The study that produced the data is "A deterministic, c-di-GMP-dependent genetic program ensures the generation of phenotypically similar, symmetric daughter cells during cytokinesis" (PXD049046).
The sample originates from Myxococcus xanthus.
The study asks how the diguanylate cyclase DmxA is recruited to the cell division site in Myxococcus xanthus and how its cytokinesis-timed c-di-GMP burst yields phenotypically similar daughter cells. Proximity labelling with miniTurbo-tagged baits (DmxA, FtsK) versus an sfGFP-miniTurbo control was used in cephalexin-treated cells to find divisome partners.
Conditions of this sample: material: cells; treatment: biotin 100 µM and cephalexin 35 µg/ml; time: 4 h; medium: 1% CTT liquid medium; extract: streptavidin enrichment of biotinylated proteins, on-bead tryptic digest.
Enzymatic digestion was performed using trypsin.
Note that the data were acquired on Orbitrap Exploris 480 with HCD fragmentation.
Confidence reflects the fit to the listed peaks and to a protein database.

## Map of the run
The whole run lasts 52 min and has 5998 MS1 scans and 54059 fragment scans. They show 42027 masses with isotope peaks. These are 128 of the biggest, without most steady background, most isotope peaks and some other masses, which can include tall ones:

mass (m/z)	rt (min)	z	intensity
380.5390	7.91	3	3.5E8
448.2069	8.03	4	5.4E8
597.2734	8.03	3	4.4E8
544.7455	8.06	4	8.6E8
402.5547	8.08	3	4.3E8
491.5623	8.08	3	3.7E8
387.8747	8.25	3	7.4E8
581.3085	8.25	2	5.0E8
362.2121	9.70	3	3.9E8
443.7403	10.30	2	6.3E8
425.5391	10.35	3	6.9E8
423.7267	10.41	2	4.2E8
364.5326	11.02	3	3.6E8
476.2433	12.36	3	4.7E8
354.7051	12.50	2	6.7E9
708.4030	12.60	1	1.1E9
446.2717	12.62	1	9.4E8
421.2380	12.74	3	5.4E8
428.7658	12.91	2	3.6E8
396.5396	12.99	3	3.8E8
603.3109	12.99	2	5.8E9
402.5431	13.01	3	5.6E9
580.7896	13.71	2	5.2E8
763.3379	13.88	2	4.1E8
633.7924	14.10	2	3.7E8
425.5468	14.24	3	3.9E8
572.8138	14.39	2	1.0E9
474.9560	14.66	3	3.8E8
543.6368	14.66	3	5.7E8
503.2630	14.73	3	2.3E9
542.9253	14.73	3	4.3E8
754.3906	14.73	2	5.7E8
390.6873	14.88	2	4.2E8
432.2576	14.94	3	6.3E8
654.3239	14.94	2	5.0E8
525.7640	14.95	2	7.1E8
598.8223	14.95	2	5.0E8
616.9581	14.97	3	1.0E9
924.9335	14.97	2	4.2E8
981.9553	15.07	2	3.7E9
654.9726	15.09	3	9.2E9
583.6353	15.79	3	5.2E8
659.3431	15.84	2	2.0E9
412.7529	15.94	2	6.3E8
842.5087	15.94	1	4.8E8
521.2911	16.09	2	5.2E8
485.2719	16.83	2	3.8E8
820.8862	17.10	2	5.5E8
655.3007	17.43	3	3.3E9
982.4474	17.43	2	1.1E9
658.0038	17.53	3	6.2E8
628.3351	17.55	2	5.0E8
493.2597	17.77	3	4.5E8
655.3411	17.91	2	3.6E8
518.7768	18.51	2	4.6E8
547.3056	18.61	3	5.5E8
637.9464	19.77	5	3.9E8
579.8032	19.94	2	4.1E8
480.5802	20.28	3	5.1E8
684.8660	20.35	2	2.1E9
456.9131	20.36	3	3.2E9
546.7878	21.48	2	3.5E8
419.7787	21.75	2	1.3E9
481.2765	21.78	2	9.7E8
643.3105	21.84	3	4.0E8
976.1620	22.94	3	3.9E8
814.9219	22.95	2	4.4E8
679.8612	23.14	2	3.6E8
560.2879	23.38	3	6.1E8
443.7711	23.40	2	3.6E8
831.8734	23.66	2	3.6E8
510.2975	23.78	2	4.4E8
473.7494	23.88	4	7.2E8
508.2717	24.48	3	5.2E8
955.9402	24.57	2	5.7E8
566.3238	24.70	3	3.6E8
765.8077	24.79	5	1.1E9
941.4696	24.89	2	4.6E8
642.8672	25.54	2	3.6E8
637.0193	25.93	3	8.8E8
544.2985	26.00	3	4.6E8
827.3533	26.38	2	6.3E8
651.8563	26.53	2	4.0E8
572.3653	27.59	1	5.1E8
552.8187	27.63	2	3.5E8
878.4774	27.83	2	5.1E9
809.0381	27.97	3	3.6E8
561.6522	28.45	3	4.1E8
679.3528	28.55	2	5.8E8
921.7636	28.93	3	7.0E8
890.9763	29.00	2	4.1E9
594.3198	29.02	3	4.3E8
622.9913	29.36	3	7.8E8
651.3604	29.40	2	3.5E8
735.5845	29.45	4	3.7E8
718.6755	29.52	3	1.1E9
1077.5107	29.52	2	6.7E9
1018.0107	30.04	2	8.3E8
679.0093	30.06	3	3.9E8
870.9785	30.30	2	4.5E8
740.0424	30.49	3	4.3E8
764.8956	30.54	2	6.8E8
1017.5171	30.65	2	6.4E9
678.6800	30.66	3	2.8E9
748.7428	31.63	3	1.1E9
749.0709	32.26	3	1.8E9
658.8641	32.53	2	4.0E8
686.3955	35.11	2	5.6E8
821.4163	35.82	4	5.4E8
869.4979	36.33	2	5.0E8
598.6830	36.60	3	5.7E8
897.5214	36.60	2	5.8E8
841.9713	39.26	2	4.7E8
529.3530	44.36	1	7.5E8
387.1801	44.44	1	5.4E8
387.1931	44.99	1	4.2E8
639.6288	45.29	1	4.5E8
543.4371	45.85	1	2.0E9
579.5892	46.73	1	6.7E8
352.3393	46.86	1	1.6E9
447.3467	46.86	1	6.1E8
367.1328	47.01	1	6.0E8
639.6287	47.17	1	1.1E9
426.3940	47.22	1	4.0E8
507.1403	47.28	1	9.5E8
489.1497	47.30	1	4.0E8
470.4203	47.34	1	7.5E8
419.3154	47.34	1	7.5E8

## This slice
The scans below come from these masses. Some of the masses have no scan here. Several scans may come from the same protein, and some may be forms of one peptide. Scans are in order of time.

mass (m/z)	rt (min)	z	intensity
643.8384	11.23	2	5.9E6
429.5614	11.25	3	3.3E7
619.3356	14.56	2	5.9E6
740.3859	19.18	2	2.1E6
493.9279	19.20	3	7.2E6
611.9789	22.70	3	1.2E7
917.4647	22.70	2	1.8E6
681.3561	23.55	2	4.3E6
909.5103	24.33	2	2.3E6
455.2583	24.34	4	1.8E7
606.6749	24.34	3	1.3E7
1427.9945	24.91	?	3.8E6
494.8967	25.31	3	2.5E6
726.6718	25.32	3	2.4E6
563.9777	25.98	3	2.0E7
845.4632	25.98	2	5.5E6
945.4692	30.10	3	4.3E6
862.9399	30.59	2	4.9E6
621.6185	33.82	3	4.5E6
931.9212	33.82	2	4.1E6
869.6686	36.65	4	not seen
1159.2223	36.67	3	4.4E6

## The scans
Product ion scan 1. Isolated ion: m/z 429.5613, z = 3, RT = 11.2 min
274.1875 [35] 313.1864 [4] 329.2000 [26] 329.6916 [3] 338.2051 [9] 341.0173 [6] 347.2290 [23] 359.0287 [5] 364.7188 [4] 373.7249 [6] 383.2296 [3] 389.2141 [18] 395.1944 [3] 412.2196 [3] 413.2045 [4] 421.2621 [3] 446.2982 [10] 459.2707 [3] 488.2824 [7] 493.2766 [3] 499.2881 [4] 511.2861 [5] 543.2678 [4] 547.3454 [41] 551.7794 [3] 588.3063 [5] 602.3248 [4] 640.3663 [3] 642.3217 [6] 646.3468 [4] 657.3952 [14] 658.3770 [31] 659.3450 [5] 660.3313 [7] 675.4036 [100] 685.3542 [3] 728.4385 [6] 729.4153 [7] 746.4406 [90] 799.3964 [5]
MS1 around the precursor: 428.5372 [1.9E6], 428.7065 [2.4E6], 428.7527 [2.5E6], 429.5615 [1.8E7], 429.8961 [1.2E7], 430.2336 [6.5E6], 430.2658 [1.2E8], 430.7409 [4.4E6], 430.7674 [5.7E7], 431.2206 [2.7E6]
Candidates, best first:
- ALKDAEGNVDVR	99%
From: Enoyl-CoA hydratase/isomerase family protein (MXAN_7157, Q1CWF3)
Fragment assignments:
y2 274.19
y3 389.21
y4 488.28
y5 602.32
y6 659.35
y10^2+ 551.78
b5 499.29
b7 685.35
b8 799.40
y6-NH3 642.32
y10-NH3^2+ 543.27
Probable second peptide in the scan: LAQTVTVK/2 at m/z 430.27, with b3 313.19, y3 347.23, y4 446.30, y5 547.35, y6 675.40, y7 746.44

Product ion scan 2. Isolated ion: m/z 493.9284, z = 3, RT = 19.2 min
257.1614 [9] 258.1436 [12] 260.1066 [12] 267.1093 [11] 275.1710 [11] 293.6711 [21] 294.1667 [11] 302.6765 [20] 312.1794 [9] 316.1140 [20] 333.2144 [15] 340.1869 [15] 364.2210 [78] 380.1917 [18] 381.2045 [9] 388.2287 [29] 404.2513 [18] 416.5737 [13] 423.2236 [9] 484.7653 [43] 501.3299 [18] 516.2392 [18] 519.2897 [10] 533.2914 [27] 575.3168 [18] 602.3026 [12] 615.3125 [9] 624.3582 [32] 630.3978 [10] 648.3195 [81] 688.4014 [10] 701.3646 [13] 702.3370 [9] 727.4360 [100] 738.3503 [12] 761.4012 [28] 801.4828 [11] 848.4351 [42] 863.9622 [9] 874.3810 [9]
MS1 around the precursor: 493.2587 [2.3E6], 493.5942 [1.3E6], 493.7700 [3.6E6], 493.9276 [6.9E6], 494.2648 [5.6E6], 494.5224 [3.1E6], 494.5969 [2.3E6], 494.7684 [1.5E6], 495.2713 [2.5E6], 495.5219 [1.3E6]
Candidates, best first:
- QKEFVSLDEAVSK	99%
From: Proline--tRNA ligase (proS, Q1CXV1)
Fragment assignments:
y3 333.21
y4 404.25
y5 533.29
y6 648.32
y7 761.40
y7^2+ 381.20
y8 848.44
b2 257.16
y5-H2O^2+ 258.14
b4-NH3 516.24
b5-NH3 615.31
b6-H2O 701.36
b6-NH3 702.34
int(DEA) 316.11

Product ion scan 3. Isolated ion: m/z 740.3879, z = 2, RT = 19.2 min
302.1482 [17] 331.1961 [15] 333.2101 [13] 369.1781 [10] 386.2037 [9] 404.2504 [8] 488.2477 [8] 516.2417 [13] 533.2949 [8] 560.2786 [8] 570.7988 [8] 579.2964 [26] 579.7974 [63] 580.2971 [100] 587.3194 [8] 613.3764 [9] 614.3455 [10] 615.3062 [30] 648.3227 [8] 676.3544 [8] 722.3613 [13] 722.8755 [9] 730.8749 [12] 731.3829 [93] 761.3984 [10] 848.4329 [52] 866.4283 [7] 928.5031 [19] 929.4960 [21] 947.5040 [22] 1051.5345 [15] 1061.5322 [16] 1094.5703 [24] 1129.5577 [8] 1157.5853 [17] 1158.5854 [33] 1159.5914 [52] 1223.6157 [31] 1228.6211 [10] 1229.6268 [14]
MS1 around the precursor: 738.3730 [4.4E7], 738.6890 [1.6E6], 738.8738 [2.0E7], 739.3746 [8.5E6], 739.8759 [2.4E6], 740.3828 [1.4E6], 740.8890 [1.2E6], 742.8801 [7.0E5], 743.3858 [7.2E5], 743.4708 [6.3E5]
The same neutral mass as scan 2, in a different charge state and at about the same time. The peaks in common include that scan's y3, y4, y5, y6, y7 and y8.
Candidates, best first:
- QKEFVSLDEAVSK	99%
From: Proline--tRNA ligase (proS, Q1CXV1)
Fragment assignments:
y3 333.21
y4 404.25
y5 533.29
y6 648.32
y7 761.40
y8 848.43
y9 947.50
y10 1094.57
y11 1223.62
y12^2+ 676.35
b3 386.20
y9-H2O 929.50
b3-NH3 369.18
b4-NH3 516.24
b5-NH3 615.31
b10-H2O 1129.56
b11-H2O 1228.62
b11-NH3 1229.63
p-H2O^2+ 731.38

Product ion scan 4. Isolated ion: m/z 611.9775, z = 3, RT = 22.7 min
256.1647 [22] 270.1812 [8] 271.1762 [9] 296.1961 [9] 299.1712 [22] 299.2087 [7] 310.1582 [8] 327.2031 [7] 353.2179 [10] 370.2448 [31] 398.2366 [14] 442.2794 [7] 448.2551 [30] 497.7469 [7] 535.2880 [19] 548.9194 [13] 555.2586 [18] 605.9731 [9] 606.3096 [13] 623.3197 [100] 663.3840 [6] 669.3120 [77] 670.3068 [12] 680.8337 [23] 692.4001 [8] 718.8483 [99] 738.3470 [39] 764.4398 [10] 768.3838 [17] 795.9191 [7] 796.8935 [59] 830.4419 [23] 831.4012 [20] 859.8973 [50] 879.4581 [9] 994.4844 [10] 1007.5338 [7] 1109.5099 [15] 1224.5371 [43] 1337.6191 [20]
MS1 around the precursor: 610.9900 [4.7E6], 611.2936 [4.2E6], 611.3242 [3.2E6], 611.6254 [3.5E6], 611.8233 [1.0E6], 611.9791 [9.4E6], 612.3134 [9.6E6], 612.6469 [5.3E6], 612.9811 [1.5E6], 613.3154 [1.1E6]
Candidates, best first:
- AGLGVVLDDDDTKSPGFK	99%
From: Proline--tRNA ligase (proS, Q1CXV1)
Fragment assignments:
y4 448.26
y5 535.29
y6 663.38
y8 879.46
y9 994.48
y9^2+ 497.75
y10 1109.51
y10^2+ 555.26
y11 1224.54
y12 1337.62
y12^2+ 669.31
y13^2+ 718.85
y14^2+ 768.38
y15^2+ 796.89
b4 299.17
b5 398.24
a4 271.18
a5 370.24
p-H2O^3+ 605.97
p-NH3^3+ 606.31
int(GVV) 256.16
int(LGV) 270.18
int(GLGV) 327.20

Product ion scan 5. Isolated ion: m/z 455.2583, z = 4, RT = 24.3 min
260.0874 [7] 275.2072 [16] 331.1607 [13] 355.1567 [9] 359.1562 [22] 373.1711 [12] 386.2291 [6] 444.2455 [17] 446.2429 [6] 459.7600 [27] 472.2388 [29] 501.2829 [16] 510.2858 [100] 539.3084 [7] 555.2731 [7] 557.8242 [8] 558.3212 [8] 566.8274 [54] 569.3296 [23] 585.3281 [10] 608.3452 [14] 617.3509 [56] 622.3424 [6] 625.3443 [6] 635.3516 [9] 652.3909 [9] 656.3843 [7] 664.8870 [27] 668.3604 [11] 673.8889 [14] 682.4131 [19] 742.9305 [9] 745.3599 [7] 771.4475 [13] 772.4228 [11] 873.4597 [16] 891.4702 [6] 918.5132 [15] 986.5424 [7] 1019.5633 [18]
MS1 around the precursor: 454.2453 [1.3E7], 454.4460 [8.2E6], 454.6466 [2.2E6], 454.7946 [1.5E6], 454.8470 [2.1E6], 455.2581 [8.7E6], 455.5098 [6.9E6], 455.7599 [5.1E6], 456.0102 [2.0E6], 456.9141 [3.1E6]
Candidates, best first:
- LDSGVLTLTFNRPEKK	99%
From: Enoyl-CoA hydratase/isomerase family protein (MXAN_7157, Q1CWF3)
Fragment assignments:
y2 275.21
y6 771.45
y6^2+ 386.23
y7 918.51
y7^2+ 459.76
y8 1019.56
y8^2+ 510.29
y9^2+ 566.83
y10^2+ 617.35
y11^2+ 673.89
b4 373.17
b5 472.24
b6 585.33
y8-H2O^2+ 501.28
y9-H2O^2+ 557.82
y9-NH3^2+ 558.32
y10-H2O^2+ 608.35
y11-H2O^2+ 664.89
y13-H2O^2+ 742.93
b4-H2O 355.16
b7-H2O 668.36
a5 444.25
int(DSG) 260.09
int(DSGV) 359.16

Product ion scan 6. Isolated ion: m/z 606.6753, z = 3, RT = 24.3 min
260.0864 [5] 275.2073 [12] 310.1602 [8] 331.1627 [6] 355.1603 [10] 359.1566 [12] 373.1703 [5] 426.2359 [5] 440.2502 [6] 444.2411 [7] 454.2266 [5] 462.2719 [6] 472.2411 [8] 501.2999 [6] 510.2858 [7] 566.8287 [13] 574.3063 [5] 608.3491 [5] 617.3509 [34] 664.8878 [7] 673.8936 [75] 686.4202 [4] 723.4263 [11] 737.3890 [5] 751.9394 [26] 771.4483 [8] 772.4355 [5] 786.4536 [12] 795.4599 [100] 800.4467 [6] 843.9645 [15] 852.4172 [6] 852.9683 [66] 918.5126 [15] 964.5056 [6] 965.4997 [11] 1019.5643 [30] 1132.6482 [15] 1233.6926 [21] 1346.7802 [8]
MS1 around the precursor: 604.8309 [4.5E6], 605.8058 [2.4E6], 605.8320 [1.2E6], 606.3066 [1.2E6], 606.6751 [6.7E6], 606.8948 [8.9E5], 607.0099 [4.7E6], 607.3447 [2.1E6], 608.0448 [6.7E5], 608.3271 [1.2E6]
Same neutral mass as scan 5, at another charge and at about the same time. Recurring here: scan 5's y2, y6, y7, y8, y8^2+, y9^2+, y10^2+ and y11^2+.
Candidates, best first:
- LDSGVLTLTFNRPEKK	99%
From: Enoyl-CoA hydratase/isomerase family protein (MXAN_7157, Q1CWF3)
Fragment assignments:
y2 275.21
y4 501.30
y6 771.45
y7 918.51
y8 1019.56
y8^2+ 510.29
y9 1132.65
y9^2+ 566.83
y10 1233.69
y10^2+ 617.35
y11 1346.78
y11^2+ 673.89
y12^2+ 723.43
y13^2+ 751.94
y14^2+ 795.46
y15^2+ 852.97
b4 373.17
b5 472.24
y10-H2O^2+ 608.35
y11-H2O^2+ 664.89
y14-H2O^2+ 786.45
y15-H2O^2+ 843.96
b4-H2O 355.16
b5-H2O 454.23
int(DSG) 260.09
int(DSGV) 359.16

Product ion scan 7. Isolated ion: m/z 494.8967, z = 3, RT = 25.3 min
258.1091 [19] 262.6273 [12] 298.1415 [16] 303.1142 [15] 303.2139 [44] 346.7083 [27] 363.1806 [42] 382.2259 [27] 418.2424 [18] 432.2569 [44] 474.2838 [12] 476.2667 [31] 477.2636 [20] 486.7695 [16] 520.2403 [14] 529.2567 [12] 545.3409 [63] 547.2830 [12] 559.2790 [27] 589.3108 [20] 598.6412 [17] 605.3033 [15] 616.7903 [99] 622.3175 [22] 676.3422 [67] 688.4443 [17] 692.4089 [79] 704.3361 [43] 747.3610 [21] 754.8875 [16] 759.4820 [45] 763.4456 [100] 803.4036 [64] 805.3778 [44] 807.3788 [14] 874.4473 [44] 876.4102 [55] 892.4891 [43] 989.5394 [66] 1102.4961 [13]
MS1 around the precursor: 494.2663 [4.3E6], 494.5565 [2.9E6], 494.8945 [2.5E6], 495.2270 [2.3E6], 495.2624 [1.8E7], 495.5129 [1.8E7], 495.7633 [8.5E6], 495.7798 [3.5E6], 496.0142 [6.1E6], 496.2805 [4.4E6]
Candidates, best first:
- NAFTHAMYEAATR	60%
From: Enoyl-CoA hydratase/isomerase family protein (MXAN_7157, Q1CWF3), if the peptide is right
Fragment assignments:
y4 418.24
y5 547.28
Probable second peptide in the scan: IAGEVKDFEPEAFIEKR/4 at m/z 495.26, with y2 303.21, y3 432.26, y4 545.34, y5 692.41, y6 763.45, y7 892.49, y8 989.54

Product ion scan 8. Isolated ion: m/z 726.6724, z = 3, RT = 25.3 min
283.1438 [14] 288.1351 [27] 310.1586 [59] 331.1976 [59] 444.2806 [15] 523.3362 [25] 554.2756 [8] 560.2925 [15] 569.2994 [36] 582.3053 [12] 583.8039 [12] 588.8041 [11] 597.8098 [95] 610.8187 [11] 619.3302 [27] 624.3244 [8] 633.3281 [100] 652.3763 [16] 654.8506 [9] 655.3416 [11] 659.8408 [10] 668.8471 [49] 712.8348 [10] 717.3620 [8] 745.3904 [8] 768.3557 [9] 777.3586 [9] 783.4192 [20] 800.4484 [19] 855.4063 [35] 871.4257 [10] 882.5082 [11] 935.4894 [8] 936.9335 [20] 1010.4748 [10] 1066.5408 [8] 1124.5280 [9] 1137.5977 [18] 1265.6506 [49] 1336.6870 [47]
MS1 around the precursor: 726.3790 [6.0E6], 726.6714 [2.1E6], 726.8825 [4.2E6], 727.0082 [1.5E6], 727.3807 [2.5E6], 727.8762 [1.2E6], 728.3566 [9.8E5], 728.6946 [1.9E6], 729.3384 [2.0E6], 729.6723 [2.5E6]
Candidates, best first:
- ASFYGVEN[+0.9840]GKDTYWDIPSK	95%
From: Crotonase (HNV28_25565, A0A4Y6CHB1)
Fragment assignments:
y3 331.20
y4 444.28
y6 745.39
y9 1124.53
y12^2+ 712.83
y13^2+ 777.36
y15^2+ 855.41
y16^2+ 936.93
y17^2+ 1010.47
y13-H2O^2+ 768.36
b3-H2O 288.14

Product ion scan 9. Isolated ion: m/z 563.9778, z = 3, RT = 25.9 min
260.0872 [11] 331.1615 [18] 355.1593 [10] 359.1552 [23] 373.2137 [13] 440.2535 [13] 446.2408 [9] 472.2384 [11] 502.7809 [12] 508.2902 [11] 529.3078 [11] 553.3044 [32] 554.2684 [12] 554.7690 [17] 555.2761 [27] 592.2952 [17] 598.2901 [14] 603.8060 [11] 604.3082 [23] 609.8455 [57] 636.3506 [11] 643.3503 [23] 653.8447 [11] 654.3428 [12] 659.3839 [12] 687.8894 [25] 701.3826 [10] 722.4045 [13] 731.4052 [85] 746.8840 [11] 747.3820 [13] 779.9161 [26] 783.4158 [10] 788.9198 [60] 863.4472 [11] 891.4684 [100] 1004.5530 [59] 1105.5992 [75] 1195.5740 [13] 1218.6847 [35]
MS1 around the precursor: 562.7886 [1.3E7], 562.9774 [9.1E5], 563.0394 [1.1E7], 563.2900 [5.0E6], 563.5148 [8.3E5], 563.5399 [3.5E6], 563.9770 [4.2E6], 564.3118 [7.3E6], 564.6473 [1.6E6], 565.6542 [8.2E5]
Relative to scan 6, the neutral mass is about 128.09 Da lighter. Recurring here: scan 6's b5. Moved by the same mass, divided by the ion's charge: scan 6's y6 to 643.35 (y5 here), y8 to 891.47 (y7 here), y8^2+ to 446.24 (y7^2+ here), y9 to 1004.55 (y8 here), y9^2+ to 502.78 (y8^2+ here).
Candidates, best first:
- LDSGVLTLTFNRPEK	99%
From: Enoyl-CoA hydratase/isomerase family protein (MXAN_7157, Q1CWF3)
Fragment assignments:
y4 529.31
y5 643.35
y7 891.47
y7^2+ 446.24
y8 1004.55
y8^2+ 502.78
y9 1105.60
y9^2+ 553.30
y10 1218.68
y10^2+ 609.85
y11^2+ 659.38
y12^2+ 687.89
y13^2+ 731.41
y14^2+ 788.92
b5 472.24
y13-H2O^2+ 722.40
y14-H2O^2+ 779.92
b4-H2O 355.16
int(DSG) 260.09
int(DSGV) 359.16

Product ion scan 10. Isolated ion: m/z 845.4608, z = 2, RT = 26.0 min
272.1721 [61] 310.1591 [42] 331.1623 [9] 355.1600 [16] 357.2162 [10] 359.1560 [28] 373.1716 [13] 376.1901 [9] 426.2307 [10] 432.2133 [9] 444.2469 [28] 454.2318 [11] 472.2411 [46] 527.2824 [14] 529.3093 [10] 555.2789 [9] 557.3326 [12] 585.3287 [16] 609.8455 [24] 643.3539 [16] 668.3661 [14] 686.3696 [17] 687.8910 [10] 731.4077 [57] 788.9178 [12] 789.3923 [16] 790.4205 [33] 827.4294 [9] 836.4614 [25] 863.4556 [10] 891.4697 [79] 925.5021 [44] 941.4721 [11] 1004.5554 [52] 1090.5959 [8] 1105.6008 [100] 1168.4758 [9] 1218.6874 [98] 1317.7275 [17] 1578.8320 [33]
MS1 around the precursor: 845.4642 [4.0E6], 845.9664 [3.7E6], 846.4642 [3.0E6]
The same neutral mass as scan 9, in a different charge state and at about the same time. Shared peaks include scan 9's y7, y8, y9, y10, y10^2+, y12^2+, y13^2+ and y14^2+.
Candidates, best first:
- LDSGVLTLTFNRPEK	99%
From: Enoyl-CoA hydratase/isomerase family protein (MXAN_7157, Q1CWF3)
Fragment assignments:
y4 529.31
y5 643.35
y6 790.42
y7 891.47
y8 1004.56
y9 1105.60
y10 1218.69
y10^2+ 609.85
y12^2+ 687.89
y13^2+ 731.41
y14^2+ 788.92
b4 373.17
b5 472.24
b6 585.33
b7 686.37
b12 1317.73
b4-H2O 355.16
b5-H2O 454.23
b7-H2O 668.37
a5 444.25
a6 557.33
p-H2O^2+ 836.46
int(SGVL) 357.22
int(DSGV) 359.16

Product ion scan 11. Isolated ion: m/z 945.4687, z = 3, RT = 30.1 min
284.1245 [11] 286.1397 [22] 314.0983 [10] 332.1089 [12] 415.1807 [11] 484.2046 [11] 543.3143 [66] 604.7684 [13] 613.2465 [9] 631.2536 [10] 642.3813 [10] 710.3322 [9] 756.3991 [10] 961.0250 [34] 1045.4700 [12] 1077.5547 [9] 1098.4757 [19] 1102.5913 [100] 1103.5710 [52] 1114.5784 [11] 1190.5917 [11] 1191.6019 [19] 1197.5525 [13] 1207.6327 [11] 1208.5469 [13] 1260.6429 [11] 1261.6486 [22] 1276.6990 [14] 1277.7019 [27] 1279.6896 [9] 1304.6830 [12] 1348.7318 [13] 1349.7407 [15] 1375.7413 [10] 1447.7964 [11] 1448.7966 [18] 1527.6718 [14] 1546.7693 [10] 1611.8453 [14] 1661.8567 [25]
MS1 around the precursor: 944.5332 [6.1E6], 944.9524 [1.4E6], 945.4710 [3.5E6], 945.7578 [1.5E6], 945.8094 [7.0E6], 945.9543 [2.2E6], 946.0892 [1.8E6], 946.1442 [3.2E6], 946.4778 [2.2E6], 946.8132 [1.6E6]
Candidates, best first:
- AVDESEPGEPLVYLQGHEEIVPGLEK	90%
From: Peptidyl-prolyl cis-trans isomerase (BHS09_18915, A0AAE6KWD1)
Fragment assignments:
y5 543.31
y6 642.38
y11 1207.63
y13 1448.80
y14 1611.85
y17^2+ 961.03
y20^2+ 1102.59
b3 286.14
b4 415.18
b6 631.25
y11-NH3 1190.59
b5-H2O 484.20
b6-H2O 613.25
int(EPG) 284.12
int(DES-H2O) 314.10
int(DES) 332.11
Probable second peptide in the scan: LYGHSSASGANYVSNEVDC[+57.0215]LTDFEAK/3 at m/z 945.42, with y6 710.33, b11 1045.47, y9 1098.48, y10 1197.55, y13 1527.67

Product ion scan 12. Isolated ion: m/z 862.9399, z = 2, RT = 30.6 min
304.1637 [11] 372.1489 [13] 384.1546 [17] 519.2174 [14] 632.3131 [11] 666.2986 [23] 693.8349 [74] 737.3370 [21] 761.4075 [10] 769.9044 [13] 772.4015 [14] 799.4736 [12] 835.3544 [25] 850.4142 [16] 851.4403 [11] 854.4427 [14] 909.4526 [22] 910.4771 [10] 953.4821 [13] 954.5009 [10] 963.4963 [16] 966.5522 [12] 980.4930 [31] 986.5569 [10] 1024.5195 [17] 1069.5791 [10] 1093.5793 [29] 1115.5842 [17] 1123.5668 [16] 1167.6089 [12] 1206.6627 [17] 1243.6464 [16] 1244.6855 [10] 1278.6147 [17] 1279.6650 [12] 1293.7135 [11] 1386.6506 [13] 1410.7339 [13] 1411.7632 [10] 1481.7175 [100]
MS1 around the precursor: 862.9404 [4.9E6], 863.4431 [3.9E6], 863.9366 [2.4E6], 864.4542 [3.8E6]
Candidates, best first:
- ADQGFLLAHWNLDPK	99%
From: Proline--tRNA ligase (proS, Q1CXV1)
Fragment assignments:
y6 772.40
y7 909.45
y8 980.49
y9 1093.58
y10 1206.66
y12 1410.73
y13^2+ 769.90
b4 372.15
b5 519.22
b6 632.31
b9 953.48
b13 1481.72
y13-NH3^2+ 761.41
p-NH3^2+ 854.44

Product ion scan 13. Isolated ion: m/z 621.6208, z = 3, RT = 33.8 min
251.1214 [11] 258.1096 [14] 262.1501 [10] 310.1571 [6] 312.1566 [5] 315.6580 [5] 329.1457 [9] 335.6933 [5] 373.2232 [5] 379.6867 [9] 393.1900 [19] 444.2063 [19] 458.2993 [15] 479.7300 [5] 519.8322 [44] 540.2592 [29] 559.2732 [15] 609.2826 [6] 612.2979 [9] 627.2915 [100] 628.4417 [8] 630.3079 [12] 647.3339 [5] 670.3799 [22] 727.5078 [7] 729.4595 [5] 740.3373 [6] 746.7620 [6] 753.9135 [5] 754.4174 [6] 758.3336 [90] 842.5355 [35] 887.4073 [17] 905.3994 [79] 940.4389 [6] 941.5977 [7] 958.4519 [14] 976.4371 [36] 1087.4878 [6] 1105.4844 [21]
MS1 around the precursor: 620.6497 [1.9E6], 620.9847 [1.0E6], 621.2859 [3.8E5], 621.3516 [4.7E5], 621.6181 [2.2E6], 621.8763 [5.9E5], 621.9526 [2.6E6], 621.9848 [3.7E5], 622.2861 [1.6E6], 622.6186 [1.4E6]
Candidates, best first:
- LQSTEAQEAFMSFMSR	99%
From: Enoyl-CoA hydratase/isomerase family protein (MXAN_7157, Q1CWF3)
Fragment assignments:
y2 262.15
y3 393.19
y4 540.26
y5 627.29
y6 758.33
y7 905.40
y8 976.44
y9 1105.48
b5 559.27
b6 630.31
b8 887.41
b9 958.45
y5-H2O 609.28
y7-H2O^2+ 444.21
b3-NH3 312.16
b6-H2O 612.30
b9-H2O 940.44
b10-H2O 1087.49
int(QE) 258.11
int(EAQ) 329.15

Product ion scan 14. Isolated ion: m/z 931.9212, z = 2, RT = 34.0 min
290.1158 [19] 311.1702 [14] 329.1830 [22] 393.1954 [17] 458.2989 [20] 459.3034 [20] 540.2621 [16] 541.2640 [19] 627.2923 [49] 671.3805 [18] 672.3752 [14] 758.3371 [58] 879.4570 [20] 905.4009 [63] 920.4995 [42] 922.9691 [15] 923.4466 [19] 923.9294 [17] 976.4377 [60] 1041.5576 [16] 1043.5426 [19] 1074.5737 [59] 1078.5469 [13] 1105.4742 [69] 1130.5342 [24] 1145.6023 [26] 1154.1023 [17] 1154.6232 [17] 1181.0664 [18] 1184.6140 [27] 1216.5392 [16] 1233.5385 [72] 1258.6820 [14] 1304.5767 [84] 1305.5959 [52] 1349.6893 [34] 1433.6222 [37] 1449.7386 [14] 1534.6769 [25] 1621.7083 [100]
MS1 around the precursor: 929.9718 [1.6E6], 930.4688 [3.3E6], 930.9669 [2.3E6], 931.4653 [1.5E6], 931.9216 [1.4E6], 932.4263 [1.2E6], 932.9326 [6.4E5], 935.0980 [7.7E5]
The same neutral mass as scan 13, in a different charge state and at about the same time. Shared peaks include scan 13's y3, y4, y5, y6, y7, y8 and y9.
Candidates, best first:
- LQSTEAQEAFMSFMSR	99%
From: Enoyl-CoA hydratase/isomerase family protein (MXAN_7157, Q1CWF3)
Fragment assignments:
y3 393.20
y4 540.26
y5 627.29
y6 758.34
y7 905.40
y8 976.44
y9 1105.47
y10 1233.54
y11 1304.58
y12 1433.62
y13 1534.68
y14 1621.71
b3 329.18
b3-H2O 311.17
b5-H2O 541.26
b12-H2O 1305.60

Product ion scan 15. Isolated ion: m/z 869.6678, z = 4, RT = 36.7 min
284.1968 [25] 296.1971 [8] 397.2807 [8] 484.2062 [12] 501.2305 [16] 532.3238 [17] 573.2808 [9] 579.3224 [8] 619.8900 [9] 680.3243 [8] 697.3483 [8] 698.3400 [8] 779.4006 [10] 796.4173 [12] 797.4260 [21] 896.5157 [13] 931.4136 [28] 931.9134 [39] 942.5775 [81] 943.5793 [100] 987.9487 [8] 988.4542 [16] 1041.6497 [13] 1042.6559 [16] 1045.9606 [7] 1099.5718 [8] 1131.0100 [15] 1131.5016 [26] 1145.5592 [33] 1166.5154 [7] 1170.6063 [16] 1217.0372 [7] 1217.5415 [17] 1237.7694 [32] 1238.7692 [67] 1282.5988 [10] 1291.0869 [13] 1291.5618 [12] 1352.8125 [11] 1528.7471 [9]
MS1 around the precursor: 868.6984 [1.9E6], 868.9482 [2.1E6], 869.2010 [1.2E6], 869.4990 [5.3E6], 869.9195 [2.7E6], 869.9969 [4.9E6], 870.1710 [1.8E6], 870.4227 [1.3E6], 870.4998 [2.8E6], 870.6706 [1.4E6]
Candidates, best first:
- AVLLTGAGNVFTAGNDIGDFMEHPPAGEDSAVFR	90%
From: Enoyl-CoA hydratase/isomerase family protein (MXAN_7157, Q1CWF3)
Fragment assignments:
y5 579.32
y11 1145.56
y11^2+ 573.28
y12 1282.60
y17^2+ 931.41
y18^2+ 987.95
y21^2+ 1131.01
y22^2+ 1166.52
y23^2+ 1217.04
b3 284.20
b4 397.28
b10 896.52
y17^2+ 13C 931.91
y18^2+ 13C 988.45
y23^2+ 13C 1217.54
Probable second peptide in the scan: VSEANPVVPTLVPLFR/2 at m/z 869.50, with b5 501.23, y4 532.32, b7 697.35, b8 796.42, y8 942.58, y11 1237.77

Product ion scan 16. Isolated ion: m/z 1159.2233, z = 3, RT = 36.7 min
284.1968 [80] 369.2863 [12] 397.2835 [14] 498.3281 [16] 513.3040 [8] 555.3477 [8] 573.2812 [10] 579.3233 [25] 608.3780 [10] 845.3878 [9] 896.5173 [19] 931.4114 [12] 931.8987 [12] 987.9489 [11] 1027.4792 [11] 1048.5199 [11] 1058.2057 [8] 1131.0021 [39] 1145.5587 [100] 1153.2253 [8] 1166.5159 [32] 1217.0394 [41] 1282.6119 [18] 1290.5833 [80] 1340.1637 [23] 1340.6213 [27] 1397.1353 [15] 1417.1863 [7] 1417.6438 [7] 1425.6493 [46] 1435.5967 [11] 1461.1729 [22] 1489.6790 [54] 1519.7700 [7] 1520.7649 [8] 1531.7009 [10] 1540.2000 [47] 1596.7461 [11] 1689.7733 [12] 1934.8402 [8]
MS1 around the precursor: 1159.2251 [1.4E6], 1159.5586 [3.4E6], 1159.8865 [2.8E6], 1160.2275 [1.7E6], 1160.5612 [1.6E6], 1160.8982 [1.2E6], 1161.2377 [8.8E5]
Same neutral mass as scan 15, at another charge and at about the same time. Recurring here: scan 15's y11, y11^2+, y12, y17^2+, y18^2+, y21^2+, y22^2+ and y23^2+.
Candidates, best first:
- AVLLTGAGNVFTAGNDIGDFMEHPPAGEDSAVFR	99%
From: Enoyl-CoA hydratase/isomerase family protein (MXAN_7157, Q1CWF3)
Fragment assignments:
y5 579.32
y10 1048.52
y11 1145.56
y11^2+ 573.28
y12 1282.61
y15 1689.77
y15^2+ 845.39
y17^2+ 931.41
y18^2+ 987.95
y21^2+ 1131.00
y22^2+ 1166.52
y23^2+ 1217.04
y24^2+ 1290.58
y26^2+ 1397.14
y27^2+ 1425.65
y28^2+ 1461.17
y29^2+ 1489.68
y30^2+ 1540.20
y31^2+ 1596.75
b3 284.20
b4 397.28
b5 498.33
b6 555.35
b10 896.52
y30-NH3^2+ 1531.70
b7-H2O 608.38
a4 369.29
p-H2O^3+ 1153.23

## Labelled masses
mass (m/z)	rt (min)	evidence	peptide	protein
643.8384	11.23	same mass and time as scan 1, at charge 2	ALKDAEGNVDVR	Enoyl-CoA hydratase/isomerase family protein (Q1CWF3)
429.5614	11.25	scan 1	ALKDAEGNVDVR	Enoyl-CoA hydratase/isomerase family protein (Q1CWF3)
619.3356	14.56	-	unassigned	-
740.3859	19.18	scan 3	QKEFVSLDEAVSK	proS
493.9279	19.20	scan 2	QKEFVSLDEAVSK	proS
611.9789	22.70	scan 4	AGLGVVLDDDDTKSPGFK	proS
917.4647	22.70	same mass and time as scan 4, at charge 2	AGLGVVLDDDDTKSPGFK	proS
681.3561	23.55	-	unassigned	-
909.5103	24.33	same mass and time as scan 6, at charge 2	LDSGVLTLTFNRPEKK	Enoyl-CoA hydratase/isomerase family protein (Q1CWF3)
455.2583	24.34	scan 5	LDSGVLTLTFNRPEKK	Enoyl-CoA hydratase/isomerase family protein (Q1CWF3)
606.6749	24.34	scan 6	LDSGVLTLTFNRPEKK	Enoyl-CoA hydratase/isomerase family protein (Q1CWF3)
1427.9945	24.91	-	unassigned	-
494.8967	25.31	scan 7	NAFTHAMYEAATR (uncertain)	Enoyl-CoA hydratase/isomerase family protein (Q1CWF3), if the peptide is right
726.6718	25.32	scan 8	ASFYGVEN[+0.9840]GKDTYWDIPSK	Crotonase (A0A4Y6CHB1)
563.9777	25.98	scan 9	LDSGVLTLTFNRPEK	Enoyl-CoA hydratase/isomerase family protein (Q1CWF3)
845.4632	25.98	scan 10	LDSGVLTLTFNRPEK	Enoyl-CoA hydratase/isomerase family protein (Q1CWF3)
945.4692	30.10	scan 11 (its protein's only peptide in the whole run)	AVDESEPGEPLVYLQGHEEIVPGLEK	Peptidyl-prolyl cis-trans isomerase (A0AAE6KWD1) (rests on one peptide)
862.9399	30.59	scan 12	ADQGFLLAHWNLDPK	proS
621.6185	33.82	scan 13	LQSTEAQEAFMSFMSR	Enoyl-CoA hydratase/isomerase family protein (Q1CWF3)
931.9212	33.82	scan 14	LQSTEAQEAFMSFMSR	Enoyl-CoA hydratase/isomerase family protein (Q1CWF3)
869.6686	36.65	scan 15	AVLLTGAGNVFTAGNDIGDFMEHPPAGEDSAVFR	Enoyl-CoA hydratase/isomerase family protein (Q1CWF3)
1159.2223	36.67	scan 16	AVLLTGAGNVFTAGNDIGDFMEHPPAGEDSAVFR	Enoyl-CoA hydratase/isomerase family protein (Q1CWF3)

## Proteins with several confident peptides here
- Scans 1, 5, 6, 9, 10, 13, 14, 15 and 16: 5 peptides of Enoyl-CoA hydratase/isomerase family protein (MXAN_7157, Q1CWF3). These scans cover residues 9-24, 38-83 and 232-247 of its 250 residues. Scan 7 may belong here too.
- Scans 2, 3, 4 and 12: 3 peptides of Proline--tRNA ligase (proS, Q1CXV1). These scans cover residues 325-342, 376-388 and 425-439 of its 483 residues.